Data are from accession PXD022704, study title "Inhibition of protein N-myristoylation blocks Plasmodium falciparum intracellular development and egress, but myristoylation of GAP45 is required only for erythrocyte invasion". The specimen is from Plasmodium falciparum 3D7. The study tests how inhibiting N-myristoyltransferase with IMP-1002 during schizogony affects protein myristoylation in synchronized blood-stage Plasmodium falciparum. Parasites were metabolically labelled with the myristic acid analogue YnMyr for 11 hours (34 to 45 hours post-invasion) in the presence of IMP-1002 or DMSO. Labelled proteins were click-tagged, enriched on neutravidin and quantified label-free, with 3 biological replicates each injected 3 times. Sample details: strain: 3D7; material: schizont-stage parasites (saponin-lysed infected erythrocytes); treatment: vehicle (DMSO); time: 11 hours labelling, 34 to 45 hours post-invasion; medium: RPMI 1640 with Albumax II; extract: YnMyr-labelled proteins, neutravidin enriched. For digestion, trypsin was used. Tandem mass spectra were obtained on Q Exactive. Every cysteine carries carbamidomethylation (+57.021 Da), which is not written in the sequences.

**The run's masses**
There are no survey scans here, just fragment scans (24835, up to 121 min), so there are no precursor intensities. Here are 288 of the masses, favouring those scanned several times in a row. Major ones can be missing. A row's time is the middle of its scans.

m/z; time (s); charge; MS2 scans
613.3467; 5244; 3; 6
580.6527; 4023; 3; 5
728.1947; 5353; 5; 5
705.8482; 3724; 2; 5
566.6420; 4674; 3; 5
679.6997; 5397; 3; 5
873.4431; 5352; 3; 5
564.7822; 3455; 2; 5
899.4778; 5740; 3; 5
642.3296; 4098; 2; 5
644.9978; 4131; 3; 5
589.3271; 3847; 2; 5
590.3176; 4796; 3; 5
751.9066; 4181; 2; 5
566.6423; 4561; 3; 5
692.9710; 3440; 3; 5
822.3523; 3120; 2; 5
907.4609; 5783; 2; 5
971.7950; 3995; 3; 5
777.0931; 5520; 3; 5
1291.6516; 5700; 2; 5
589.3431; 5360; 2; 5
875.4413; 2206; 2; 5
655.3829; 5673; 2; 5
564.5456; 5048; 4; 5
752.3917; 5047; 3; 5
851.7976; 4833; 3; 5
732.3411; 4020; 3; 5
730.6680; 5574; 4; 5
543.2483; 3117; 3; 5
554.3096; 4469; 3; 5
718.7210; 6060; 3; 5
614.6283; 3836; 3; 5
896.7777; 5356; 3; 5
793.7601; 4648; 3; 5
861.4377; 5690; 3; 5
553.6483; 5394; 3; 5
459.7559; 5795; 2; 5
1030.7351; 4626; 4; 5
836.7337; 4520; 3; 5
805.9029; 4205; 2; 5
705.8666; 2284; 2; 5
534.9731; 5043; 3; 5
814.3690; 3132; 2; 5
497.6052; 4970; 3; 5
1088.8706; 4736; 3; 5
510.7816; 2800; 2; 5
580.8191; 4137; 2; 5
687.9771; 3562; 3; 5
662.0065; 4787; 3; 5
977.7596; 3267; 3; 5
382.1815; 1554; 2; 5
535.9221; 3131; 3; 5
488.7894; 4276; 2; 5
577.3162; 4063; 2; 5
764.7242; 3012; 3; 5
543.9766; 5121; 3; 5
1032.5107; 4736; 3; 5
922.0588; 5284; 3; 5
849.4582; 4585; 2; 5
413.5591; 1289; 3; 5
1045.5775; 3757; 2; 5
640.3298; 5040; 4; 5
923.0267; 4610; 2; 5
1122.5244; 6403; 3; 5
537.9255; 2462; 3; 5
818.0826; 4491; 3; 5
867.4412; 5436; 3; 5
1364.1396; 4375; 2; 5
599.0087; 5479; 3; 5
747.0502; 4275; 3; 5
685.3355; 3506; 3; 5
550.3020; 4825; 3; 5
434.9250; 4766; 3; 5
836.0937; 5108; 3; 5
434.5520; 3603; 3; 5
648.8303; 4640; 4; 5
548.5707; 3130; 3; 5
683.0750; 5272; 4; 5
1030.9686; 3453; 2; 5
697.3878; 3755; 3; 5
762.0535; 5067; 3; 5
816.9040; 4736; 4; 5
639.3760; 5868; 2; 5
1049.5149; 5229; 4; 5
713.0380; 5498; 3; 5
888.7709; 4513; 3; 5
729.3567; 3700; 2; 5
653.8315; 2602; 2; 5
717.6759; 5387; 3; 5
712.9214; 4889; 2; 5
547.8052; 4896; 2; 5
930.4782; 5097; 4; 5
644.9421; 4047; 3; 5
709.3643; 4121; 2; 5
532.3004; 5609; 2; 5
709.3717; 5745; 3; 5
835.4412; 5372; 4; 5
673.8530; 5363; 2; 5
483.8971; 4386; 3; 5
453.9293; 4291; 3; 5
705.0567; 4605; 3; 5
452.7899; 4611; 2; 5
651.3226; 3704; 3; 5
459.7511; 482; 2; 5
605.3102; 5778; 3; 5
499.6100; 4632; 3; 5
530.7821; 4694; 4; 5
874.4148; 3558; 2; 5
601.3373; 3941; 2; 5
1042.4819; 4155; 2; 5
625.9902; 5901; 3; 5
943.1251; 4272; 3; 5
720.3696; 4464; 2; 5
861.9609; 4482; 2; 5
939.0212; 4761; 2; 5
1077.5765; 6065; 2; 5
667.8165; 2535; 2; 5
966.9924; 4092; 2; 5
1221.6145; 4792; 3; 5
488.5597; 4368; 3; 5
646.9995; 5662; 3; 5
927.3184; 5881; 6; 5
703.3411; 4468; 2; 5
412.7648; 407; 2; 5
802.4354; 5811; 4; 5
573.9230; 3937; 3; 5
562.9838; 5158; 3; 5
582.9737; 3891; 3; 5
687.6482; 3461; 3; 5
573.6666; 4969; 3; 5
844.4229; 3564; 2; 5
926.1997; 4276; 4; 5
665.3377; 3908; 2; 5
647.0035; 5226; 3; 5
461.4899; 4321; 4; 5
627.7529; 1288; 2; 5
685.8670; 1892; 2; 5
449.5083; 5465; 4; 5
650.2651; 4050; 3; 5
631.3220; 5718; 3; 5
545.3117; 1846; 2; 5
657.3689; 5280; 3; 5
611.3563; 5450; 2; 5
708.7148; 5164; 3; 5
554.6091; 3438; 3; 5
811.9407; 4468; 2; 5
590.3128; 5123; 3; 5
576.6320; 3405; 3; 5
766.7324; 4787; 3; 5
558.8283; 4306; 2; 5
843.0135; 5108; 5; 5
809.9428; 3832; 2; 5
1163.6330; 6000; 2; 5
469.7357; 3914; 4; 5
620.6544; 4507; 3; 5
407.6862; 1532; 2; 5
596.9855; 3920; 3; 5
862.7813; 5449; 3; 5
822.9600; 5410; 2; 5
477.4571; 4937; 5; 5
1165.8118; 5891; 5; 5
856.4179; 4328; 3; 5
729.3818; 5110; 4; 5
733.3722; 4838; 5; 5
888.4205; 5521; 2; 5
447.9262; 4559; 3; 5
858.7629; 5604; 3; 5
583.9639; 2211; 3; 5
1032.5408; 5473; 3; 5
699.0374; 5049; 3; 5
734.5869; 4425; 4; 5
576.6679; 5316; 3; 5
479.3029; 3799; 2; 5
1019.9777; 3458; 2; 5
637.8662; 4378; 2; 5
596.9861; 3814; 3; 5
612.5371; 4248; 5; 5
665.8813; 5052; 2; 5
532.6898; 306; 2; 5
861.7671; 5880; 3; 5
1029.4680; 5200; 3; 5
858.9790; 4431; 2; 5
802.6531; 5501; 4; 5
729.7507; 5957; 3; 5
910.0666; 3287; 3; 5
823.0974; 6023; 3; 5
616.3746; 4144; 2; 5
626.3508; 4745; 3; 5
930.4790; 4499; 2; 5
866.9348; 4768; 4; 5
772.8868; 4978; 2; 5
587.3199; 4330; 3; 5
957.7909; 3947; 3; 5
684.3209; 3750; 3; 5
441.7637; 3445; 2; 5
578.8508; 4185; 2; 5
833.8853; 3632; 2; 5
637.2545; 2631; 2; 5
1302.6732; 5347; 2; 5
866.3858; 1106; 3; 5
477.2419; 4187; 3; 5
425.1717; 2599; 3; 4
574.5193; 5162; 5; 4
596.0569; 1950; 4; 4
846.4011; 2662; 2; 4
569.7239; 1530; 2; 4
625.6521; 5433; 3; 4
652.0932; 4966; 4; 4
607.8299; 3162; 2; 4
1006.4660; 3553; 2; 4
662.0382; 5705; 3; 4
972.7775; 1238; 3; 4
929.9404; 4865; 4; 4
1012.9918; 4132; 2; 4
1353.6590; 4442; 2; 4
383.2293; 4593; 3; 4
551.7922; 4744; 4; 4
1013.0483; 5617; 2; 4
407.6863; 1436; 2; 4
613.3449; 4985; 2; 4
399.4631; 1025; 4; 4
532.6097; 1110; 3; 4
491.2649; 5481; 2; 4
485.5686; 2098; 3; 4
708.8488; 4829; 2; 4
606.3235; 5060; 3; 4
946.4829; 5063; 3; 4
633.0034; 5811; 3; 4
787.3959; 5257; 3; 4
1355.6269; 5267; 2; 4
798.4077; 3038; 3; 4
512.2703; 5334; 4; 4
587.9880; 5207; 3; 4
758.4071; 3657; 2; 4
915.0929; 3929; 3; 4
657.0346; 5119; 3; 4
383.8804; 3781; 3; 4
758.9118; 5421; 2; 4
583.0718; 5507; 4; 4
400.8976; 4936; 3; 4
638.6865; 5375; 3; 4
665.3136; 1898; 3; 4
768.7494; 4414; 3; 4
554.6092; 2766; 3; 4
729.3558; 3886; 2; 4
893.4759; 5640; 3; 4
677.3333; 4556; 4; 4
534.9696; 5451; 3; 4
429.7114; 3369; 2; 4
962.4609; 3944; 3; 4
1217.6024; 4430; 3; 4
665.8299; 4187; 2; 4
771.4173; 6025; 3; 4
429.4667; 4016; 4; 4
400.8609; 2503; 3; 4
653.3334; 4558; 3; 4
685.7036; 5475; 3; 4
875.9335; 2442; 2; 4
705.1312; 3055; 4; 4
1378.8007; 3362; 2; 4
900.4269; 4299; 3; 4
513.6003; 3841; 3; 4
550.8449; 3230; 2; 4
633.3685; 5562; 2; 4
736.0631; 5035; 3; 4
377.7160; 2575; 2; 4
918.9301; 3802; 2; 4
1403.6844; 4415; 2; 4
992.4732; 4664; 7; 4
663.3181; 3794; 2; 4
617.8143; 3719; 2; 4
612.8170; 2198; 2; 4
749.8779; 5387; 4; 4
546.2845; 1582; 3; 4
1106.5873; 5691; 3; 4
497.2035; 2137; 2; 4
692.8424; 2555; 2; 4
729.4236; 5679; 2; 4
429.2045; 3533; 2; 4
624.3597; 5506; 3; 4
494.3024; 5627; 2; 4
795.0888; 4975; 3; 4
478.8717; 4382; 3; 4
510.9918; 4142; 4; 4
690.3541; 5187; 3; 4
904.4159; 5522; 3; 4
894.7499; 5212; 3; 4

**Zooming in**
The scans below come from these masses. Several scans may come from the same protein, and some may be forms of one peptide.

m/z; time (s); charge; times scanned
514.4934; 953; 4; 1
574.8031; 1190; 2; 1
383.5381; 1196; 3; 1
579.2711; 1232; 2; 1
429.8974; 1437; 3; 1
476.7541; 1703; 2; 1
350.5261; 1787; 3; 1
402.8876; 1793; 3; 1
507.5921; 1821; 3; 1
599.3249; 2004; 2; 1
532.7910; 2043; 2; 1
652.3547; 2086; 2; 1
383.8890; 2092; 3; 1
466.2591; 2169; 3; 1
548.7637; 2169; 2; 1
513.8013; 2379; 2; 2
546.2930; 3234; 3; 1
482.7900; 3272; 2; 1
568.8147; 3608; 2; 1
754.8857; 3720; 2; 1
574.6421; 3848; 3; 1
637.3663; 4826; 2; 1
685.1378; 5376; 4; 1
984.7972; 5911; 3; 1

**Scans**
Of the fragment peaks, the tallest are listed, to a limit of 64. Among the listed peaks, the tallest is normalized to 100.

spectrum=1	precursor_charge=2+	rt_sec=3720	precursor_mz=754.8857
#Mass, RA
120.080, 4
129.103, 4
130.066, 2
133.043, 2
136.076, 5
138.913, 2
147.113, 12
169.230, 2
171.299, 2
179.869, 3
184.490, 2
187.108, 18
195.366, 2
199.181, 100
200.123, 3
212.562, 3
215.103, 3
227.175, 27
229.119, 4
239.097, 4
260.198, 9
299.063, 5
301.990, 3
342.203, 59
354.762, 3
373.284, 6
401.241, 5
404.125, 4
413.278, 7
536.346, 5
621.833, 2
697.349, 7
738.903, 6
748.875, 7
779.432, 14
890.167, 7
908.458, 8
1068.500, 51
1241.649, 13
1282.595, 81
Possible peptides:
* LIDVCENEYLLK [99%]
Assignments: 147.113 -> y1 +K, 260.198 -> y2 +L, 373.284 -> y3 +L, 536.346 -> y4 +Y, 779.432 -> y6 +NE, 1068.500 -> y8 +CE, 1282.595 -> y10 +DV, 227.175 -> b2 +LI, 342.203 -> b3 +D, 129.103 -> y1-18, 199.181 -> a2, 187.108 -> internal-DV-28, 215.103 -> internal-DV, 229.119 -> internal-ID, 404.125 -> internal-CEN, 133.043 -> imm. C(cam), 136.076 -> imm. Y

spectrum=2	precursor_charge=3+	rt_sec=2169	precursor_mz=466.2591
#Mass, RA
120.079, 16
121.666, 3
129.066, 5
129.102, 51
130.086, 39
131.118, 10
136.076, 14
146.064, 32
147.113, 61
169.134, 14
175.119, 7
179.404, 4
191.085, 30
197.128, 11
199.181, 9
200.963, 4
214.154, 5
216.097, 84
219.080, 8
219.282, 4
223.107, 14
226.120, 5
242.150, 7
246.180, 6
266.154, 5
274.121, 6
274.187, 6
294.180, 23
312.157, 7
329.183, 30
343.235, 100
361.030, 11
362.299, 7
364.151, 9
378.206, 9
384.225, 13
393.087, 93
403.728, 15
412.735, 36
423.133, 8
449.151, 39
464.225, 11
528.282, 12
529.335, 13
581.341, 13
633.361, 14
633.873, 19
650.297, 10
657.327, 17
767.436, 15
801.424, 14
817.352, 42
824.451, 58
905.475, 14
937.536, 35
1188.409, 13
Possible peptides:
* MSQLLGHTSVPVK [99%]
Assignments: 147.113 -> y1 +K, 246.180 -> y2 +V, 343.235 -> y3 +P, 529.335 -> y5 +SV, 767.436 -> y7 +HT, 384.225 -> y7^2, 824.451 -> y8 +G, 412.735 -> y8^2, 937.536 -> y9 +L, 633.361 -> y12^2 +SQL, 219.080 -> b2 +MS, 129.102 -> y1-18, 130.086 -> y1-17, 403.728 -> y8-18^2, 581.341 -> y11-17^2, 191.085 -> a2, 329.183 -> internal-SQL

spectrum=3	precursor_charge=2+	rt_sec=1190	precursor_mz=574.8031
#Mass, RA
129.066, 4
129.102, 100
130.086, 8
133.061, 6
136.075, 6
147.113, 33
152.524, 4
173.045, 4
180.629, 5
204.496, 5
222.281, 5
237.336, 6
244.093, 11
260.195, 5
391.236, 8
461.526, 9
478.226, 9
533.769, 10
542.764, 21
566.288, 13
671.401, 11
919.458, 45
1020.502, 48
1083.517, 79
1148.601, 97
Possible peptides:
* KTEAAEQMLK [99%]
Assignments: 147.113 -> y1 +K, 260.195 -> y2 +L, 391.236 -> y3 +M, 919.458 -> y8, 1020.502 -> y9 +T, 129.102 -> y1-18, 130.086 -> y1-17, 566.288 -> precursor-17^2, 1148.601 -> precursor

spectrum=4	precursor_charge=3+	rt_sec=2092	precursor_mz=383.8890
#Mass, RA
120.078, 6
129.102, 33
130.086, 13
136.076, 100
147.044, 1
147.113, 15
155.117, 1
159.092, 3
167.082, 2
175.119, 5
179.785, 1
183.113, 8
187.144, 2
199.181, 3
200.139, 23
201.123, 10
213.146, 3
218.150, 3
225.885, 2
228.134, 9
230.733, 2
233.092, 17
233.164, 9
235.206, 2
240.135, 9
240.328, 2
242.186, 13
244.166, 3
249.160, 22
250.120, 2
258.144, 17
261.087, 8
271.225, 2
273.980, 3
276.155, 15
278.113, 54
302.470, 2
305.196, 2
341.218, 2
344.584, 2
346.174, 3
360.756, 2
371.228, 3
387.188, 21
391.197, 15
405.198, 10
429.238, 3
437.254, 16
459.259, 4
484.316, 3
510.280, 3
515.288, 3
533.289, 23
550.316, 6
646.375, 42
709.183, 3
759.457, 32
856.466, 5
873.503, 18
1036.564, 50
Possible peptides:
* LYNILKEEK [99%]
Assignments: 147.113 -> y1 +K, 276.155 -> y2 +E, 405.198 -> y3 +E, 533.289 -> y4 +K, 646.375 -> y5 +L, 759.457 -> y6 +I, 873.503 -> y7 +N, 437.254 -> y7^2, 1036.564 -> y8 +Y, 391.197 -> b3 +LYN, 129.102 -> y1-18, 130.086 -> y1-17, 258.144 -> y2-18, 387.188 -> y3-18, 515.288 -> y4-18, 371.228 -> y6-18^2, 856.466 -> y7-17, 510.280 -> y8-17^2, 429.238 -> b7-17^2, 249.160 -> a2, 200.139 -> internal-NI-28, 228.134 -> internal-NI, 242.186 -> internal-LK, 278.113 -> internal-YN, 341.218 -> internal-NIL, 136.076 -> imm. Y

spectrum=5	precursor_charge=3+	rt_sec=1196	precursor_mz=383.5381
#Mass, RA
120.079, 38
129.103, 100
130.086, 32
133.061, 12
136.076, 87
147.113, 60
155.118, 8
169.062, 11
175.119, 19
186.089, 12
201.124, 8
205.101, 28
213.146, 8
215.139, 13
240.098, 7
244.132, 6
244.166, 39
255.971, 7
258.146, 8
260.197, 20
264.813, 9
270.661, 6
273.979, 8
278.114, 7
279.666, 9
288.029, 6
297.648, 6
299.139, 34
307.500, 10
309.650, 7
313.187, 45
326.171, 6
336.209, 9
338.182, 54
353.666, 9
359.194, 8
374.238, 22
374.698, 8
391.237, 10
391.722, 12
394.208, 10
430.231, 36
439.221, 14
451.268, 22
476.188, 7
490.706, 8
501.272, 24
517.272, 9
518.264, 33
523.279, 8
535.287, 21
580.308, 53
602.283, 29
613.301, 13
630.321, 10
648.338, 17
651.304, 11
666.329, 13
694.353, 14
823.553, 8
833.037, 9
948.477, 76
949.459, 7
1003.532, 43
Same neutral mass as scan 3, at another charge and at about the same time. Recurring here: that scan's y1, y2 and y3.
Possible peptides:
* KTEAAEQMLK [99%]
Assignments: 147.113 -> y1 +K, 260.197 -> y2 +L, 391.237 -> y3 +M, 648.338 -> y5 +EQ, 359.194 -> b3 +KTE, 430.231 -> b4 +A, 501.272 -> b5 +A, 630.321 -> b6 +E, 129.103 -> y1-18, 130.086 -> y1-17

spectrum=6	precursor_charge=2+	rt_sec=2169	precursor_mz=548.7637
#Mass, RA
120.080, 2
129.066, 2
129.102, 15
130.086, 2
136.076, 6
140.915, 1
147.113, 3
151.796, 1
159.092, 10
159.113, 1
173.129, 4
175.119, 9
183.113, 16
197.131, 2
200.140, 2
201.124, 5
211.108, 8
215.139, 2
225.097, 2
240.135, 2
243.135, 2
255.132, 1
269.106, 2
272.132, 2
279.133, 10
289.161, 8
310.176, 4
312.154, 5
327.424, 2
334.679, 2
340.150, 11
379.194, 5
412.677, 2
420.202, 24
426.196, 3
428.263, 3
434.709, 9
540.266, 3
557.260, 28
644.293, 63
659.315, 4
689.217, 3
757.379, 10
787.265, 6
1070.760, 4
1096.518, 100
Possible peptides:
* (pyro)-QVELSHMNR [99%]
Assignments: 175.119 -> y1 +R, 289.161 -> y2 +N, 420.202 -> y3 +M, 557.260 -> y4 +H, 279.133 -> y4^2, 644.293 -> y5 +S, 757.379 -> y6 +L, 379.194 -> y6^2, 211.108 -> b2 +(pyro)-QV, 340.150 -> b3 +E, 540.266 -> b5 +LS, 272.132 -> y2-17, 434.709 -> y7-18^2, 659.315 -> b6-18, 183.113 -> a2, 312.154 -> a3, 1096.518 -> precursor, 173.129 -> internal-LS-28, 201.124 -> internal-LS, 215.139 -> internal-EL-28, 225.097 -> internal-SH, 243.135 -> internal-EL, 269.106 -> internal-HM

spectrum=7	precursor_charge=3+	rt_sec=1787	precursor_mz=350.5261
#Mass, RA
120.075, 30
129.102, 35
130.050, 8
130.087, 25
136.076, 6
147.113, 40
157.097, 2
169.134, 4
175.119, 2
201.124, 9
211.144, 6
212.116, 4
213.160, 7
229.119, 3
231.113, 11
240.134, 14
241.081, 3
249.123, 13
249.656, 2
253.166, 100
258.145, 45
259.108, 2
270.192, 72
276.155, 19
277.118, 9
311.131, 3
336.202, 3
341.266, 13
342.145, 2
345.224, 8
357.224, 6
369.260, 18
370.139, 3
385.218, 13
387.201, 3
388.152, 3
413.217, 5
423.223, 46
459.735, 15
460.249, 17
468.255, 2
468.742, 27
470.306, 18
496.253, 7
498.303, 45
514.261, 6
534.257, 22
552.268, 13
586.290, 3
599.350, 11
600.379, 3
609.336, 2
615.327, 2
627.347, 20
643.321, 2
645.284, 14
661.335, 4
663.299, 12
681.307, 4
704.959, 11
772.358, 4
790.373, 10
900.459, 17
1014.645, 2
Possible peptides:
* LRVEEFEK [99%]
Assignments: 147.113 -> y1 +K, 276.155 -> y2 +E, 423.223 -> y3 +F, 212.116 -> y3^2, 552.268 -> y4 +E, 681.307 -> y5 +E, 468.742 -> y7^2 +RV, 270.192 -> b2 +LR, 369.260 -> b3 +V, 498.303 -> b4 +E, 249.656 -> b4^2, 627.347 -> b5 +E, 129.102 -> y1-18, 130.087 -> y1-17, 258.145 -> y2-18, 534.257 -> y4-18, 663.299 -> y5-18, 459.735 -> y7-18^2, 253.166 -> b2-17, 609.336 -> b5-18, 341.266 -> a3, 470.306 -> a4, 599.350 -> a5, 201.124 -> internal-VE-28, 229.119 -> internal-VE, 249.123 -> internal-EF-28, 259.108 -> internal-EF-18, 277.118 -> internal-EF, 385.218 -> internal-RVE, 514.261 -> internal-RVEE

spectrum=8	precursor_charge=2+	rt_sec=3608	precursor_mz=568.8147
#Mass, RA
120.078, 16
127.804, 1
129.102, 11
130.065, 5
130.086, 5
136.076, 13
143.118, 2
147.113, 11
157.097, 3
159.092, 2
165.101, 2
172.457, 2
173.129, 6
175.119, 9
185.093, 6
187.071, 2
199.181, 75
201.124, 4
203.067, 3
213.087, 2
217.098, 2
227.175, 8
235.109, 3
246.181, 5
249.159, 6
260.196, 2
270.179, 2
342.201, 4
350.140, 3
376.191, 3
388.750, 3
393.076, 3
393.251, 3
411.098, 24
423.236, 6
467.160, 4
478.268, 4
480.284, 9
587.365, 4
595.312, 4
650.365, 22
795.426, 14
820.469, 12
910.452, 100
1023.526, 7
Possible peptides:
* IIDSIDSFVK [99%]
Assignments: 147.113 -> y1 +K, 246.181 -> y2 +V, 393.251 -> y3 +F, 480.284 -> y4 +S, 595.312 -> y5 +D, 795.426 -> y7 +SI, 910.452 -> y8 +D, 1023.526 -> y9 +I, 227.175 -> b2 +II, 342.201 -> b3 +D, 129.102 -> y1-18, 130.086 -> y1-17, 199.181 -> a2, 173.129 -> internal-SI-28, 201.124 -> internal-SI, 203.067 -> internal-DS, 217.098 -> internal-SF-18, 235.109 -> internal-SF, 120.078 -> imm. F

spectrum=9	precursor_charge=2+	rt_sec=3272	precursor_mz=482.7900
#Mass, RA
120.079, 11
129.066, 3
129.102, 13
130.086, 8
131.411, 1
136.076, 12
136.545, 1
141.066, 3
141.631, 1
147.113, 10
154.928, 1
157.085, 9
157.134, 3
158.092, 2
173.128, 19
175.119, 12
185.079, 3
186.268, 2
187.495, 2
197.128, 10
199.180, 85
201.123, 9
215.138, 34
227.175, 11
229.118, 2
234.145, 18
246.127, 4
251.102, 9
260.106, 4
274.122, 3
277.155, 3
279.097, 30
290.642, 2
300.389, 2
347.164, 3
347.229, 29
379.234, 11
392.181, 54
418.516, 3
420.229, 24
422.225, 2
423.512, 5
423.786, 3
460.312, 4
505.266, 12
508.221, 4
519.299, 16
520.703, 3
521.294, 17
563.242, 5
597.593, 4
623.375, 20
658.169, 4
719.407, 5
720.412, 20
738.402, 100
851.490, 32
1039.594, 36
Possible peptides:
* IIDYLLSK [99%]
Assignments: 147.113 -> y1 +K, 234.145 -> y2 +S, 347.229 -> y3 +L, 460.312 -> y4 +L, 623.375 -> y5 +Y, 738.402 -> y6 +D, 851.490 -> y7 +I, 227.175 -> b2 +II, 505.266 -> b4 +DY, 129.102 -> y1-18, 130.086 -> y1-17, 199.180 -> a2, 173.128 -> internal-LS-28, 201.123 -> internal-LS, 229.118 -> internal-ID, 251.102 -> internal-DY-28, 277.155 -> internal-YL, 279.097 -> internal-DY, 392.181 -> internal-IDY, 136.076 -> imm. Y

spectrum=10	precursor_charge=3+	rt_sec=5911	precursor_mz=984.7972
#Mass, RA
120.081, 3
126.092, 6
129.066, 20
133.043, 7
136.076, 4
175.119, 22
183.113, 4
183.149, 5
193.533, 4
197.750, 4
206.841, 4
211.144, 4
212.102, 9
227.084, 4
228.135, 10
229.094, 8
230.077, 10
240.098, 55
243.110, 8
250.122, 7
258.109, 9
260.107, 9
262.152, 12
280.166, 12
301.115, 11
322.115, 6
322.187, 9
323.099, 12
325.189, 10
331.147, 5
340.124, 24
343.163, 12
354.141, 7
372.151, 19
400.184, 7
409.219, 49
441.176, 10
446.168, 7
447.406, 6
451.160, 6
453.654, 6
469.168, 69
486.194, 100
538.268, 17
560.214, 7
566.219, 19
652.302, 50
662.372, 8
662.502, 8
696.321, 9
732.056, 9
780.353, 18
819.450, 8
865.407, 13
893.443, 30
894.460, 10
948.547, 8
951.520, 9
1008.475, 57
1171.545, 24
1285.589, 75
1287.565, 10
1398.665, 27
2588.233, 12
Possible peptides:
* (ac)-SQNNPLSVCVADNLINYDIQNESFR [99%]
Assignments: 175.119 -> y1 +R, 322.187 -> y2 +F, 409.219 -> y3 +S, 538.268 -> y4 +E, 652.302 -> y5 +N, 780.353 -> y6 +Q, 893.443 -> y7 +I, 1008.475 -> y8 +D, 1171.545 -> y9 +Y, 1285.589 -> y10 +N, 1398.665 -> y11 +I, 258.109 -> b2 +(ac)-SQ, 372.151 -> b3 +N, 486.194 -> b4 +N, 696.321 -> b6 +PL, 240.098 -> b2-18, 354.141 -> b3-18, 469.168 -> b4-17, 566.219 -> b5-17, 865.407 -> b8-17, 183.149 -> internal-PL-28, 211.144 -> internal-PL, 212.102 -> internal-NP, 228.135 -> internal-NL, 229.094 -> internal-NN, 230.077 -> internal-DN, 243.110 -> internal-QN, 260.107 -> internal-VC, 301.115 -> internal-ADN, 325.189 -> internal-NPL, 343.163 -> internal-DNL, 400.184 -> internal-VADN, 446.168 -> internal-CVAD, 120.081 -> imm. F, 133.043 -> imm. C(cam), 136.076 -> imm. Y

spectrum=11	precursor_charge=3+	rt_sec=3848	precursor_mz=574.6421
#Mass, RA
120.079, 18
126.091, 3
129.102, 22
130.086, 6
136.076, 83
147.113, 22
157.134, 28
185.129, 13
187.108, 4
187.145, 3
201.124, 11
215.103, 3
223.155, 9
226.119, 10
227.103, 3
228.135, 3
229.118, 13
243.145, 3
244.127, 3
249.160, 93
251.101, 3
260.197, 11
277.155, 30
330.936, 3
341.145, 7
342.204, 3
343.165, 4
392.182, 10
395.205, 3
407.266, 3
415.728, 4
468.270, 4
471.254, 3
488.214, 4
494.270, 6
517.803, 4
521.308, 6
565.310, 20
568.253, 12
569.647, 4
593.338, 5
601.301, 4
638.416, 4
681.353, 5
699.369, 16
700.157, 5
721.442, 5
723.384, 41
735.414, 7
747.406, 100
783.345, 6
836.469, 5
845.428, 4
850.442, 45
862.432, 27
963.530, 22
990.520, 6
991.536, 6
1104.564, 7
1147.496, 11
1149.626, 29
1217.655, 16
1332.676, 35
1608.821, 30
Possible peptides:
* IYIDLNKDPENFLK [99%]
Assignments: 147.113 -> y1 +K, 260.197 -> y2 +L, 407.266 -> y3 +F, 521.308 -> y4 +N, 747.406 -> y6 +PE, 862.432 -> y7 +D, 990.520 -> y8 +K, 1104.564 -> y9 +N, 1217.655 -> y10 +L, 1332.676 -> y11 +D, 723.384 -> y12^2 +I, 1608.821 -> y13 +Y, 277.155 -> b2 +IY, 601.301 -> b10^2, 129.102 -> y1-18, 130.086 -> y1-17, 249.160 -> a2, 201.124 -> internal-ID-28, 227.103 -> internal-PE, 228.135 -> internal-LN, 229.118 -> internal-ID, 243.145 -> internal-NK, 244.127 -> internal-KD, 341.145 -> internal-PEN, 342.204 -> internal-IDL, 392.182 -> internal-YID, 471.254 -> internal-DLNK, 488.214 -> internal-PENF, 120.079 -> imm. F, 136.076 -> imm. Y

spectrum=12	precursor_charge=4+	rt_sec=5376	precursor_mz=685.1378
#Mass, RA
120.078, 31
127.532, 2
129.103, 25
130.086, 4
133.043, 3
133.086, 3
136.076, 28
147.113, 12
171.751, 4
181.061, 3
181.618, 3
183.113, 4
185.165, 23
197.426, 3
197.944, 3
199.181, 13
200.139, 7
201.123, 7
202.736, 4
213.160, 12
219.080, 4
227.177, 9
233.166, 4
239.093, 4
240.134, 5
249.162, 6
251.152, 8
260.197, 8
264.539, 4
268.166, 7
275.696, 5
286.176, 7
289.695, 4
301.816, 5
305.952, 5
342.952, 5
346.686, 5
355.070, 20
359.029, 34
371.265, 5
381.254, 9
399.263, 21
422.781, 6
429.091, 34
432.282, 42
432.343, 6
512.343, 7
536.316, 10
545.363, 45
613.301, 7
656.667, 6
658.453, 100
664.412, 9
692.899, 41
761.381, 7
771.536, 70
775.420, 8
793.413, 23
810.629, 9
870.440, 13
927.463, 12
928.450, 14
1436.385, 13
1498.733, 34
Possible peptides:
* IVLHNSEFSDNKNLQNLLILTAIK [90%]
Assignments: 147.113 -> y1 +K, 260.197 -> y2 +I, 432.282 -> y4 +TA, 545.363 -> y5 +L, 658.453 -> y6 +I, 771.536 -> y7 +L, 213.160 -> b2 +IV, 1498.733 -> b13, 870.440 -> b15^2 +LQ, 927.463 -> b16^2 +N, 129.103 -> y1-18, 130.086 -> y1-17, 185.165 -> a2, 199.181 -> internal-LL-28, 227.177 -> internal-LL, 251.152 -> internal-LH, 268.166 -> internal-LTA-18, 286.176 -> internal-LTA, 399.263 -> internal-ILTA

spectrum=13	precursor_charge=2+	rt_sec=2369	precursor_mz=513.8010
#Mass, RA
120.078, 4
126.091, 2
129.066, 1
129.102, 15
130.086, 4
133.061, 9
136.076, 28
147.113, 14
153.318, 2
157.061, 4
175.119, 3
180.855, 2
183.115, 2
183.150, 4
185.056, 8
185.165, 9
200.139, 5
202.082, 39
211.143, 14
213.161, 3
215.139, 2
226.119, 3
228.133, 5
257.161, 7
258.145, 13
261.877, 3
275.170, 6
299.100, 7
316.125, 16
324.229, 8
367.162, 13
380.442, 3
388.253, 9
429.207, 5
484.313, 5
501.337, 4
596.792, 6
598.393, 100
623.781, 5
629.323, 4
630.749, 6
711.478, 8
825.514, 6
Possible peptides:
* SNNLPLIQK [99%]
Assignments: 147.113 -> y1 +K, 275.170 -> y2 +Q, 388.253 -> y3 +I, 501.337 -> y4 +L, 598.393 -> y5 +P, 711.478 -> y6 +L, 825.514 -> y7 +N, 202.082 -> b2 +SN, 316.125 -> b3 +N, 429.207 -> b4 +L, 129.102 -> y1-18, 130.086 -> y1-17, 257.161 -> y2-18, 258.145 -> y2-17, 484.313 -> y4-17, 185.056 -> b2-17, 299.100 -> b3-17, 183.150 -> internal-LP-28, 200.139 -> internal-NL-28, 211.143 -> internal-LP, 228.133 -> internal-NL, 324.229 -> internal-LPL

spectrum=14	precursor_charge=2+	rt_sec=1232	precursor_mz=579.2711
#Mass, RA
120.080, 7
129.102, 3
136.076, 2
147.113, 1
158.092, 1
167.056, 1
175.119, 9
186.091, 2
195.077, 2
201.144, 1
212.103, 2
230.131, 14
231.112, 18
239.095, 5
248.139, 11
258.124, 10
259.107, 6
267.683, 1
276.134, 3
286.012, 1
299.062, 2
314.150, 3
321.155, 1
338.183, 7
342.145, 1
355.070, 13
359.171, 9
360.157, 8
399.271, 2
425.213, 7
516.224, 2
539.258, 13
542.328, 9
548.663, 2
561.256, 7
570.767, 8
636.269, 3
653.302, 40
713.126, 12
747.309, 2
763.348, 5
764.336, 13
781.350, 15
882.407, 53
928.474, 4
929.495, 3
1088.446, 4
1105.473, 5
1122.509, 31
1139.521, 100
Possible peptides:
* QFTQNNSYR [99%]
Assignments: 175.119 -> y1 +R, 338.183 -> y2 +Y, 425.213 -> y3 +S, 539.258 -> y4 +N, 653.302 -> y5 +N, 781.350 -> y6 +Q, 882.407 -> y7 +T, 276.134 -> b2 +QF, 158.092 -> y1-17, 321.155 -> y2-17, 636.269 -> y5-17, 763.348 -> y6-18, 764.336 -> y6-17, 258.124 -> b2-18, 259.107 -> b2-17, 359.171 -> b3-18, 360.157 -> b3-17, 248.139 -> a2, 120.080 -> imm. F, 136.076 -> imm. Y

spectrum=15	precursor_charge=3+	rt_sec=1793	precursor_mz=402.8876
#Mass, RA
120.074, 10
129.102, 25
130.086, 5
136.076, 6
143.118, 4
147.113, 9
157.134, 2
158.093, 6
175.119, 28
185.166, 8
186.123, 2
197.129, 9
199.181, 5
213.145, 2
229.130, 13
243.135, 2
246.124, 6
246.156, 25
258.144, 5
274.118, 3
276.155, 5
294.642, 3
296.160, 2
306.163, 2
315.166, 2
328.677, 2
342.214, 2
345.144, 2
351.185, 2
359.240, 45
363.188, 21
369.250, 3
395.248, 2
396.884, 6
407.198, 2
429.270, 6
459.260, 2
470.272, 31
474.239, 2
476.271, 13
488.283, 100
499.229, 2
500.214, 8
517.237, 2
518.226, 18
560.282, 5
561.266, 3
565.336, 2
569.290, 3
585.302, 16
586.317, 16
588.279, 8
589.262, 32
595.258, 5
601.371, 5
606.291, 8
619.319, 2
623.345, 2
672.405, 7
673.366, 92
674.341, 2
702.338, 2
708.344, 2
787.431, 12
Possible peptides:
* QYKDAIEIAR [99%]
Assignments: 175.119 -> y1 +R, 246.156 -> y2 +A, 359.240 -> y3 +I, 488.283 -> y4 +E, 601.371 -> y5 +I, 672.405 -> y6 +A, 787.431 -> y7 +D, 606.291 -> b5, 158.093 -> y1-17, 229.130 -> y2-17, 342.214 -> y3-17, 470.272 -> y4-18, 274.118 -> b2-18, 517.237 -> b4-18, 518.226 -> b4-17, 588.279 -> b5-18, 589.262 -> b5-17, 294.642 -> b5-18^2, 351.185 -> b6-18^2, 396.884 -> precursor-18^3, 243.135 -> internal-IE, 315.166 -> internal-KDA, 136.076 -> imm. Y

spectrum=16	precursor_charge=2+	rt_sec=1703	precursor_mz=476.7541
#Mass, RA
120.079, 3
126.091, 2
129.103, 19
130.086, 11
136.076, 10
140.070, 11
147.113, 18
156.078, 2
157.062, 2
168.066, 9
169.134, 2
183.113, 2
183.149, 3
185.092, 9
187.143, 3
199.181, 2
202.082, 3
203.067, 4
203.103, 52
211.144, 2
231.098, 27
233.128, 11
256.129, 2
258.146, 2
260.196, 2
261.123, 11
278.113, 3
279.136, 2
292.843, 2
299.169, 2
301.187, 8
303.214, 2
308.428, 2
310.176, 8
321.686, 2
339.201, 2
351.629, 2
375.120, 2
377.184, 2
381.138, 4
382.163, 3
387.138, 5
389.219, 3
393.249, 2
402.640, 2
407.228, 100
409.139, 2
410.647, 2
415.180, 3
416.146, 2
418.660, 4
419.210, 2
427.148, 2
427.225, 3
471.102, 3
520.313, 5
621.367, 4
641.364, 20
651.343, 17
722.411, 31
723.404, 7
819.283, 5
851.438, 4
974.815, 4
Possible peptides:
* TETTIPYK [99%]
Assignments: 147.113 -> y1 +K, 310.176 -> y2 +Y, 407.228 -> y3 +P, 520.313 -> y4 +I, 722.411 -> y6 +TT, 231.098 -> b2 +TE, 129.103 -> y1-18, 130.086 -> y1-17, 389.219 -> y3-18, 415.180 -> b4-18, 203.103 -> a2, 183.149 -> internal-IP-28, 211.144 -> internal-IP, 233.128 -> internal-PY-28, 261.123 -> internal-PY, 136.076 -> imm. Y

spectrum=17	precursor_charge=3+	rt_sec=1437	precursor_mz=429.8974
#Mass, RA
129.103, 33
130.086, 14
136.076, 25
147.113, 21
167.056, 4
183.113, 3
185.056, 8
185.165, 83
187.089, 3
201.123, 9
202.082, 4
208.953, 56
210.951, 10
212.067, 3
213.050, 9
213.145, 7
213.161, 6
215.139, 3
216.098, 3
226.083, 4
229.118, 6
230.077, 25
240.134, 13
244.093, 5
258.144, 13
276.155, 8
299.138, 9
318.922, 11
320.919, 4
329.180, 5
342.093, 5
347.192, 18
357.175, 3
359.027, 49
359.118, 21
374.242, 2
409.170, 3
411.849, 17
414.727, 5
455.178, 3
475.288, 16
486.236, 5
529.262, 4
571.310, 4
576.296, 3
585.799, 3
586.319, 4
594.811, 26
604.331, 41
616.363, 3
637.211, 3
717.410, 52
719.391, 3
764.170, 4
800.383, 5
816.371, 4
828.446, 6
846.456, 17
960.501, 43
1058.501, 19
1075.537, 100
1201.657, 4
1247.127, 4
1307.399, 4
Possible peptides:
* VIDNEIEKAEK [99%]
Assignments: 147.113 -> y1 +K, 276.155 -> y2 +E, 347.192 -> y3 +A, 475.288 -> y4 +K, 604.331 -> y5 +E, 717.410 -> y6 +I, 846.456 -> y7 +E, 960.501 -> y8 +N, 1075.537 -> y9 +D, 594.811 -> y10^2 +I, 213.161 -> b2 +VI, 129.103 -> y1-18, 130.086 -> y1-17, 258.144 -> y2-18, 329.180 -> y3-18, 586.319 -> y5-18, 828.446 -> y7-18, 414.727 -> y7-18^2, 1058.501 -> y9-17, 529.262 -> y9-18^2, 585.799 -> y10-18^2, 185.165 -> a2, 201.123 -> internal-ID-28, 202.082 -> internal-DN-28, 216.098 -> internal-NE-28, 226.083 -> internal-NE-18, 229.118 -> internal-ID, 230.077 -> internal-DN, 244.093 -> internal-NE, 357.175 -> internal-NEI, 359.118 -> internal-DNE

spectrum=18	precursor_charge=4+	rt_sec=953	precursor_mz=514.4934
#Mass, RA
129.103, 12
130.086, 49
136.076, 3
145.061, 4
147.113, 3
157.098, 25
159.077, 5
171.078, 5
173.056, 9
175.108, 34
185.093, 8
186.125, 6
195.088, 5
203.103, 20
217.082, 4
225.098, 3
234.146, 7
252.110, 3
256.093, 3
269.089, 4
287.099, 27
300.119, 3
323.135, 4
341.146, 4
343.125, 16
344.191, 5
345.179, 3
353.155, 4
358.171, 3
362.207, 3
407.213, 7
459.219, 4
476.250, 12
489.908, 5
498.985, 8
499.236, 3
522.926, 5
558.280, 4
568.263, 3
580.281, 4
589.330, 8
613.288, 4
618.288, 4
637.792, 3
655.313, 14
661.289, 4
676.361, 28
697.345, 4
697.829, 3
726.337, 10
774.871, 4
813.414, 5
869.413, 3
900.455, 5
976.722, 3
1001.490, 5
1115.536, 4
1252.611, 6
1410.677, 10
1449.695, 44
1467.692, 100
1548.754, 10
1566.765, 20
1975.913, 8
Possible peptides:
* TTDGNVGTGHNTSHSLNQSK [99%]
Assignments: 147.113 -> y1 +K, 234.146 -> y2 +S, 362.207 -> y3 +Q, 476.250 -> y4 +N, 589.330 -> y5 +L, 676.361 -> y6 +S, 813.414 -> y7 +H, 407.213 -> y7^2, 900.455 -> y8 +S, 1001.490 -> y9 +T, 1115.536 -> y10 +N, 558.280 -> y10^2, 1252.611 -> y11 +H, 655.313 -> y12^2 +G, 1410.677 -> y13 +T, 1467.692 -> y14 +G, 489.908 -> y14^3, 1566.765 -> y15 +V, 522.926 -> y15^3, 869.413 -> y17^2 +GN, 618.288 -> y18^3 +D, 203.103 -> b2 +TT, 129.103 -> y1-18, 130.086 -> y1-17, 344.191 -> y3-18, 345.179 -> y3-17, 459.219 -> y4-17, 1449.695 -> y14-18, 1548.754 -> y15-18, 774.871 -> y15-18^2, 185.093 -> b2-18, 300.119 -> b3-18, 175.108 -> a2, 145.061 -> internal-DG-28, 157.098 -> internal-VG, 159.077 -> internal-GT, 173.056 -> internal-DG, 195.088 -> internal-GH, 217.082 -> internal-TD, 225.098 -> internal-SH, 252.110 -> internal-HN, 287.099 -> internal-DGN, 353.155 -> internal-HNT

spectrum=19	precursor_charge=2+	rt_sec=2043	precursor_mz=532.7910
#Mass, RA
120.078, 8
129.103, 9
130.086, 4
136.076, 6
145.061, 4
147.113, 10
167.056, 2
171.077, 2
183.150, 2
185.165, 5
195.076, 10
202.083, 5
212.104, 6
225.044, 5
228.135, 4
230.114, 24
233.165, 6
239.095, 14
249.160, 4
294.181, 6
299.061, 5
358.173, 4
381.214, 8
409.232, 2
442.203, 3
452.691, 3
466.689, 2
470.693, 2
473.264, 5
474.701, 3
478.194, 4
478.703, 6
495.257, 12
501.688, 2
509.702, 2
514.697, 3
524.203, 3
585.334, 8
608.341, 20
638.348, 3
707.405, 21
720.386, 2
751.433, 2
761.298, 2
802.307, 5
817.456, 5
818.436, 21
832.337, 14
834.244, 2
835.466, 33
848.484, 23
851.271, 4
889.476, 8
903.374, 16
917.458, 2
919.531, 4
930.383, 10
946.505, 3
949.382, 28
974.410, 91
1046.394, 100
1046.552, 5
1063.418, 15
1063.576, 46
Possible peptides:
* TQQVLNSFK [99%]
Assignments: 147.113 -> y1 +K, 294.181 -> y2 +F, 381.214 -> y3 +S, 495.257 -> y4 +N, 608.341 -> y5 +L, 707.405 -> y6 +V, 835.466 -> y7 +Q, 230.114 -> b2 +TQ, 358.173 -> b3 +Q, 129.103 -> y1-18, 130.086 -> y1-17, 817.456 -> y7-18, 818.436 -> y7-17, 409.232 -> y7-18^2, 946.505 -> y8-17, 473.264 -> y8-18^2, 212.104 -> b2-18, 120.078 -> imm. F

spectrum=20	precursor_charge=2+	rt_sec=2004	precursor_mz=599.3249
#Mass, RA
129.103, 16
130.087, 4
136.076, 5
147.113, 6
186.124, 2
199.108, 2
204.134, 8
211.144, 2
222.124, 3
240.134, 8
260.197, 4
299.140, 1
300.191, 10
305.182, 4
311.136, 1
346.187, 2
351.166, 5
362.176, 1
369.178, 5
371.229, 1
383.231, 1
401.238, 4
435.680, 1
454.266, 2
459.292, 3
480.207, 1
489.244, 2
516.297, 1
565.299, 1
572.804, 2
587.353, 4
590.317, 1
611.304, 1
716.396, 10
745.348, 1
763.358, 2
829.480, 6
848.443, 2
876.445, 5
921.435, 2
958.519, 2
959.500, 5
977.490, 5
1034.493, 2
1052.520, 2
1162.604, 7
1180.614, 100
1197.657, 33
Possible peptides:
* (pyro)-QKELEQAQLK [99%]
Assignments: 147.113 -> y1 +K, 260.197 -> y2 +L, 459.292 -> y4 +AQ, 587.353 -> y5 +Q, 716.396 -> y6 +E, 829.480 -> y7 +L, 958.519 -> y8 +E, 240.134 -> b2 +(pyro)-QK, 369.178 -> b3 +E, 611.304 -> b5 +LE, 129.103 -> y1-18, 130.087 -> y1-17, 371.229 -> y3-17, 222.124 -> b2-18, 351.166 -> b3-18, 921.435 -> b8-17, 590.317 -> precursor-18^2

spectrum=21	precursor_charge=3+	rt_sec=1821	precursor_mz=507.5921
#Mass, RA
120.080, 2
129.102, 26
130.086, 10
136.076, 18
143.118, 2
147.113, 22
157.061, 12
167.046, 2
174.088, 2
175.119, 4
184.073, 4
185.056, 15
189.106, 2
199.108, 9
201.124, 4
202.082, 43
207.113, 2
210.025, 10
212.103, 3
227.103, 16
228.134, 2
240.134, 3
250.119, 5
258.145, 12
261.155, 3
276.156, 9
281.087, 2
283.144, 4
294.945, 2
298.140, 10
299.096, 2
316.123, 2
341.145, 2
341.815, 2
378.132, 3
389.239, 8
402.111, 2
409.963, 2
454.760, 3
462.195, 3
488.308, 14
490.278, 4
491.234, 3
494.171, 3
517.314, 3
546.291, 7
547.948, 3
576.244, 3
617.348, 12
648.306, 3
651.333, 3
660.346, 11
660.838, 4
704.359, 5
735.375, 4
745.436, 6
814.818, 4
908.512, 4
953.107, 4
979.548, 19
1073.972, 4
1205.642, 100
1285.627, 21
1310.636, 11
Possible peptides:
* SNNPEAYKEVIEK [99%]
Assignments: 147.113 -> y1 +K, 276.156 -> y2 +E, 389.239 -> y3 +I, 488.308 -> y4 +V, 617.348 -> y5 +E, 745.436 -> y6 +K, 908.512 -> y7 +Y, 454.760 -> y7^2, 979.548 -> y8 +A, 490.278 -> y8^2, 1205.642 -> y10 +PE, 660.346 -> y11^2 +N, 202.082 -> b2 +SN, 316.123 -> b3 +N, 129.102 -> y1-18, 130.086 -> y1-17, 258.145 -> y2-18, 546.291 -> y9-17^2, 651.333 -> y11-18^2, 184.073 -> b2-18, 185.056 -> b2-17, 299.096 -> b3-17, 174.088 -> a2, 199.108 -> internal-PE-28, 212.103 -> internal-NP, 227.103 -> internal-PE, 298.140 -> internal-PEA, 341.145 -> internal-NPE, 136.076 -> imm. Y

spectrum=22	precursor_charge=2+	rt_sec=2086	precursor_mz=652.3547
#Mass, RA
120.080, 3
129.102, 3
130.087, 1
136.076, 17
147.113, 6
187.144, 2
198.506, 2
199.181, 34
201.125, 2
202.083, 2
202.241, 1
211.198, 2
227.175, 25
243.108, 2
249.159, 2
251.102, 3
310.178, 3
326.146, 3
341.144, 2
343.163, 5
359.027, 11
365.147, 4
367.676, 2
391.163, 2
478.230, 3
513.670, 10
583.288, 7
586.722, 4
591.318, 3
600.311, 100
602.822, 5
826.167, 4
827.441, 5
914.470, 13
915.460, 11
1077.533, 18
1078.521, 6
Possible peptides:
* ILYSNIPNNQK [99%]
Assignments: 147.113 -> y1 +K, 600.311 -> y5, 827.441 -> y7 +NI, 914.470 -> y8 +S, 1077.533 -> y9 +Y, 227.175 -> b2 +IL, 591.318 -> b5 +YSN, 129.102 -> y1-18, 130.087 -> y1-17, 583.288 -> y5-17, 199.181 -> a2, 202.083 -> internal-SN, 243.108 -> internal-NQ, 251.102 -> internal-YS, 326.146 -> internal-PNN, 365.147 -> internal-YSN, 478.230 -> internal-LYSN, 136.076 -> imm. Y

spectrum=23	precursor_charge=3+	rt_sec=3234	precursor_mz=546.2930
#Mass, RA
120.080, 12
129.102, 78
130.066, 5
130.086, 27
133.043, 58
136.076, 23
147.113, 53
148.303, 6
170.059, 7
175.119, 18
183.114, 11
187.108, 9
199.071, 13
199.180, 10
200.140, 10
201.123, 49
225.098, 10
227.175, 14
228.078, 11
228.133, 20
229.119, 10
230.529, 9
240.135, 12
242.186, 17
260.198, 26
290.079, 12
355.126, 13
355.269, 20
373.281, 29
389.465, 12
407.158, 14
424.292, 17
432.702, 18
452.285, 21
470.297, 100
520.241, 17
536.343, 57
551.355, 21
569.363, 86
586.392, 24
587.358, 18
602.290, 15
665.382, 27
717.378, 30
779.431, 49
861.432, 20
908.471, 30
Relative to scan 1, this peptide measures about 128.10 Da heavier. Shared peaks include that scan's y1, y2, y3, y4 and y6. Shifted by that mass: that scan's b2 to 355.269 (b3 here), b3 to 470.297 (b4 here).
Possible peptides:
* KLIDVCENEYLLK [99%]
Assignments: 147.113 -> y1 +K, 260.198 -> y2 +L, 373.281 -> y3 +L, 536.343 -> y4 +Y, 665.382 -> y5 +E, 779.431 -> y6 +N, 908.471 -> y7 +E, 242.186 -> b2 +KL, 355.269 -> b3 +I, 470.297 -> b4 +D, 569.363 -> b5 +V, 129.102 -> y1-18, 130.086 -> y1-17, 452.285 -> b4-18, 551.355 -> b5-18, 199.180 -> internal-LI-28, 201.123 -> internal-ID-28, 227.175 -> internal-LI, 229.119 -> internal-ID, 290.079 -> internal-CE, 407.158 -> internal-NEY, 520.241 -> internal-NEYL, 133.043 -> imm. C(cam), 136.076 -> imm. Y

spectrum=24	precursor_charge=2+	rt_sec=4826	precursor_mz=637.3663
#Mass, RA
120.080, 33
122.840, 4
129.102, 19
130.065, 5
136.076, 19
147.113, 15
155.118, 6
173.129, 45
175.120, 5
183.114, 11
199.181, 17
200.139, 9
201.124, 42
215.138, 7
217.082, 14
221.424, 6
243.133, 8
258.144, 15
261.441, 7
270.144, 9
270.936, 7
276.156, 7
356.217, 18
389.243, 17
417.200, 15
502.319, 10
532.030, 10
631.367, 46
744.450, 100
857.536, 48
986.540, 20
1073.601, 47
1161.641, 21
Possible peptides:
* LSSELIELLEK [99%]
Assignments: 147.113 -> y1 +K, 276.156 -> y2 +E, 389.243 -> y3 +L, 502.319 -> y4 +L, 631.367 -> y5 +E, 744.450 -> y6 +I, 857.536 -> y7 +L, 1073.601 -> y9 +SE, 201.124 -> b2 +LS, 417.200 -> b4 +SE, 129.102 -> y1-18, 258.144 -> y2-18, 183.114 -> b2-18, 270.144 -> b3-18, 173.129 -> a2, 215.138 -> internal-EL-28, 217.082 -> internal-SE, 243.133 -> internal-EL, 356.217 -> internal-ELI

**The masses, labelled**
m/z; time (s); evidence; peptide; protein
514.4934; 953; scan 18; TTDGNVGTGHNTSHSLNQSK; Eukaryotic translation initiation factor 3 subunit A (Q8I5S6)
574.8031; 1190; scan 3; KTEAAEQMLK; Eukaryotic translation initiation factor 3 subunit A (Q8I5S6)
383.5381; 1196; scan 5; KTEAAEQMLK; Eukaryotic translation initiation factor 3 subunit A (Q8I5S6)
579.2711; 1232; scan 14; QFTQNNSYR; Clathrin heavy chain (Q8I5L6)
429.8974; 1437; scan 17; VIDNEIEKAEK; Eukaryotic translation initiation factor 3 subunit A (Q8I5S6)
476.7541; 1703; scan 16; TETTIPYK; Clathrin heavy chain (Q8I5L6)
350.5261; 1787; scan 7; LRVEEFEK; Eukaryotic translation initiation factor 3 subunit A (Q8I5S6)
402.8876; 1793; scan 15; QYKDAIEIAR; Clathrin heavy chain (Q8I5L6)
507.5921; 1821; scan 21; SNNPEAYKEVIEK; Clathrin heavy chain (Q8I5L6)
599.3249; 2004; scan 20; (pyro)-QKELEQAQLK; Eukaryotic translation initiation factor 3 subunit A (Q8I5S6)
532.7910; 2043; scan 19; TQQVLNSFK; Clathrin heavy chain (Q8I5L6)
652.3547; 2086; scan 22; ILYSNIPNNQK; Clathrin heavy chain (Q8I5L6)
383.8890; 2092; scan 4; LYNILKEEK; Eukaryotic translation initiation factor 3 subunit A (Q8I5S6)
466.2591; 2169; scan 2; MSQLLGHTSVPVK; Eukaryotic translation initiation factor 3 subunit A (Q8I5S6)
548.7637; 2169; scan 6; (pyro)-QVELSHMNR; Eukaryotic translation initiation factor 3 subunit A (Q8I5S6)
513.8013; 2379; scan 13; SNNLPLIQK; Clathrin heavy chain (Q8I5L6)
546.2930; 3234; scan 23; KLIDVCENEYLLK; Clathrin heavy chain (Q8I5L6)
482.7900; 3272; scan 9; IIDYLLSK; Clathrin heavy chain (Q8I5L6)
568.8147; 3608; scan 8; IIDSIDSFVK; Clathrin heavy chain (Q8I5L6)
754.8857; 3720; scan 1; LIDVCENEYLLK; Clathrin heavy chain (Q8I5L6)
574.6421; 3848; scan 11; IYIDLNKDPENFLK; Clathrin heavy chain (Q8I5L6)
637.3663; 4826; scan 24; LSSELIELLEK; Clathrin heavy chain (Q8I5L6)
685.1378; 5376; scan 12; IVLHNSEFSDNKNLQNLLILTAIK; Clathrin heavy chain (Q8I5L6)
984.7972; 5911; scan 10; (ac)-SQNNPLSVCVADNLINYDIQNESFR; Clathrin heavy chain (Q8I5L6)

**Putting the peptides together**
- Scans 1, 8, 9, 10, 11, 12, 13, 14, 15, 16, 19, 21, 22, 23 and 24: 15 peptides of Clathrin heavy chain (PF3D7_1219100, Q8I5L6). These scans cover residues 2-26, 276-283, 460-468, 667-674, 1087-1100, 1207-1241, 1344-1352, 1440-1462, 1537-1547, 1668-1680, 1763-1771 and 1854-1863 of its 1997 residues.
- Scans 2, 3, 4, 5, 6, 7, 17, 18 and 20: 8 peptides of Eukaryotic translation initiation factor 3 subunit A (PF3D7_1212700, Q8I5S6). These scans cover residues 366-385, 471-483, 730-739, 776-785, 858-866, 921-928, 937-945 and 1298-1308 of its 1377 residues.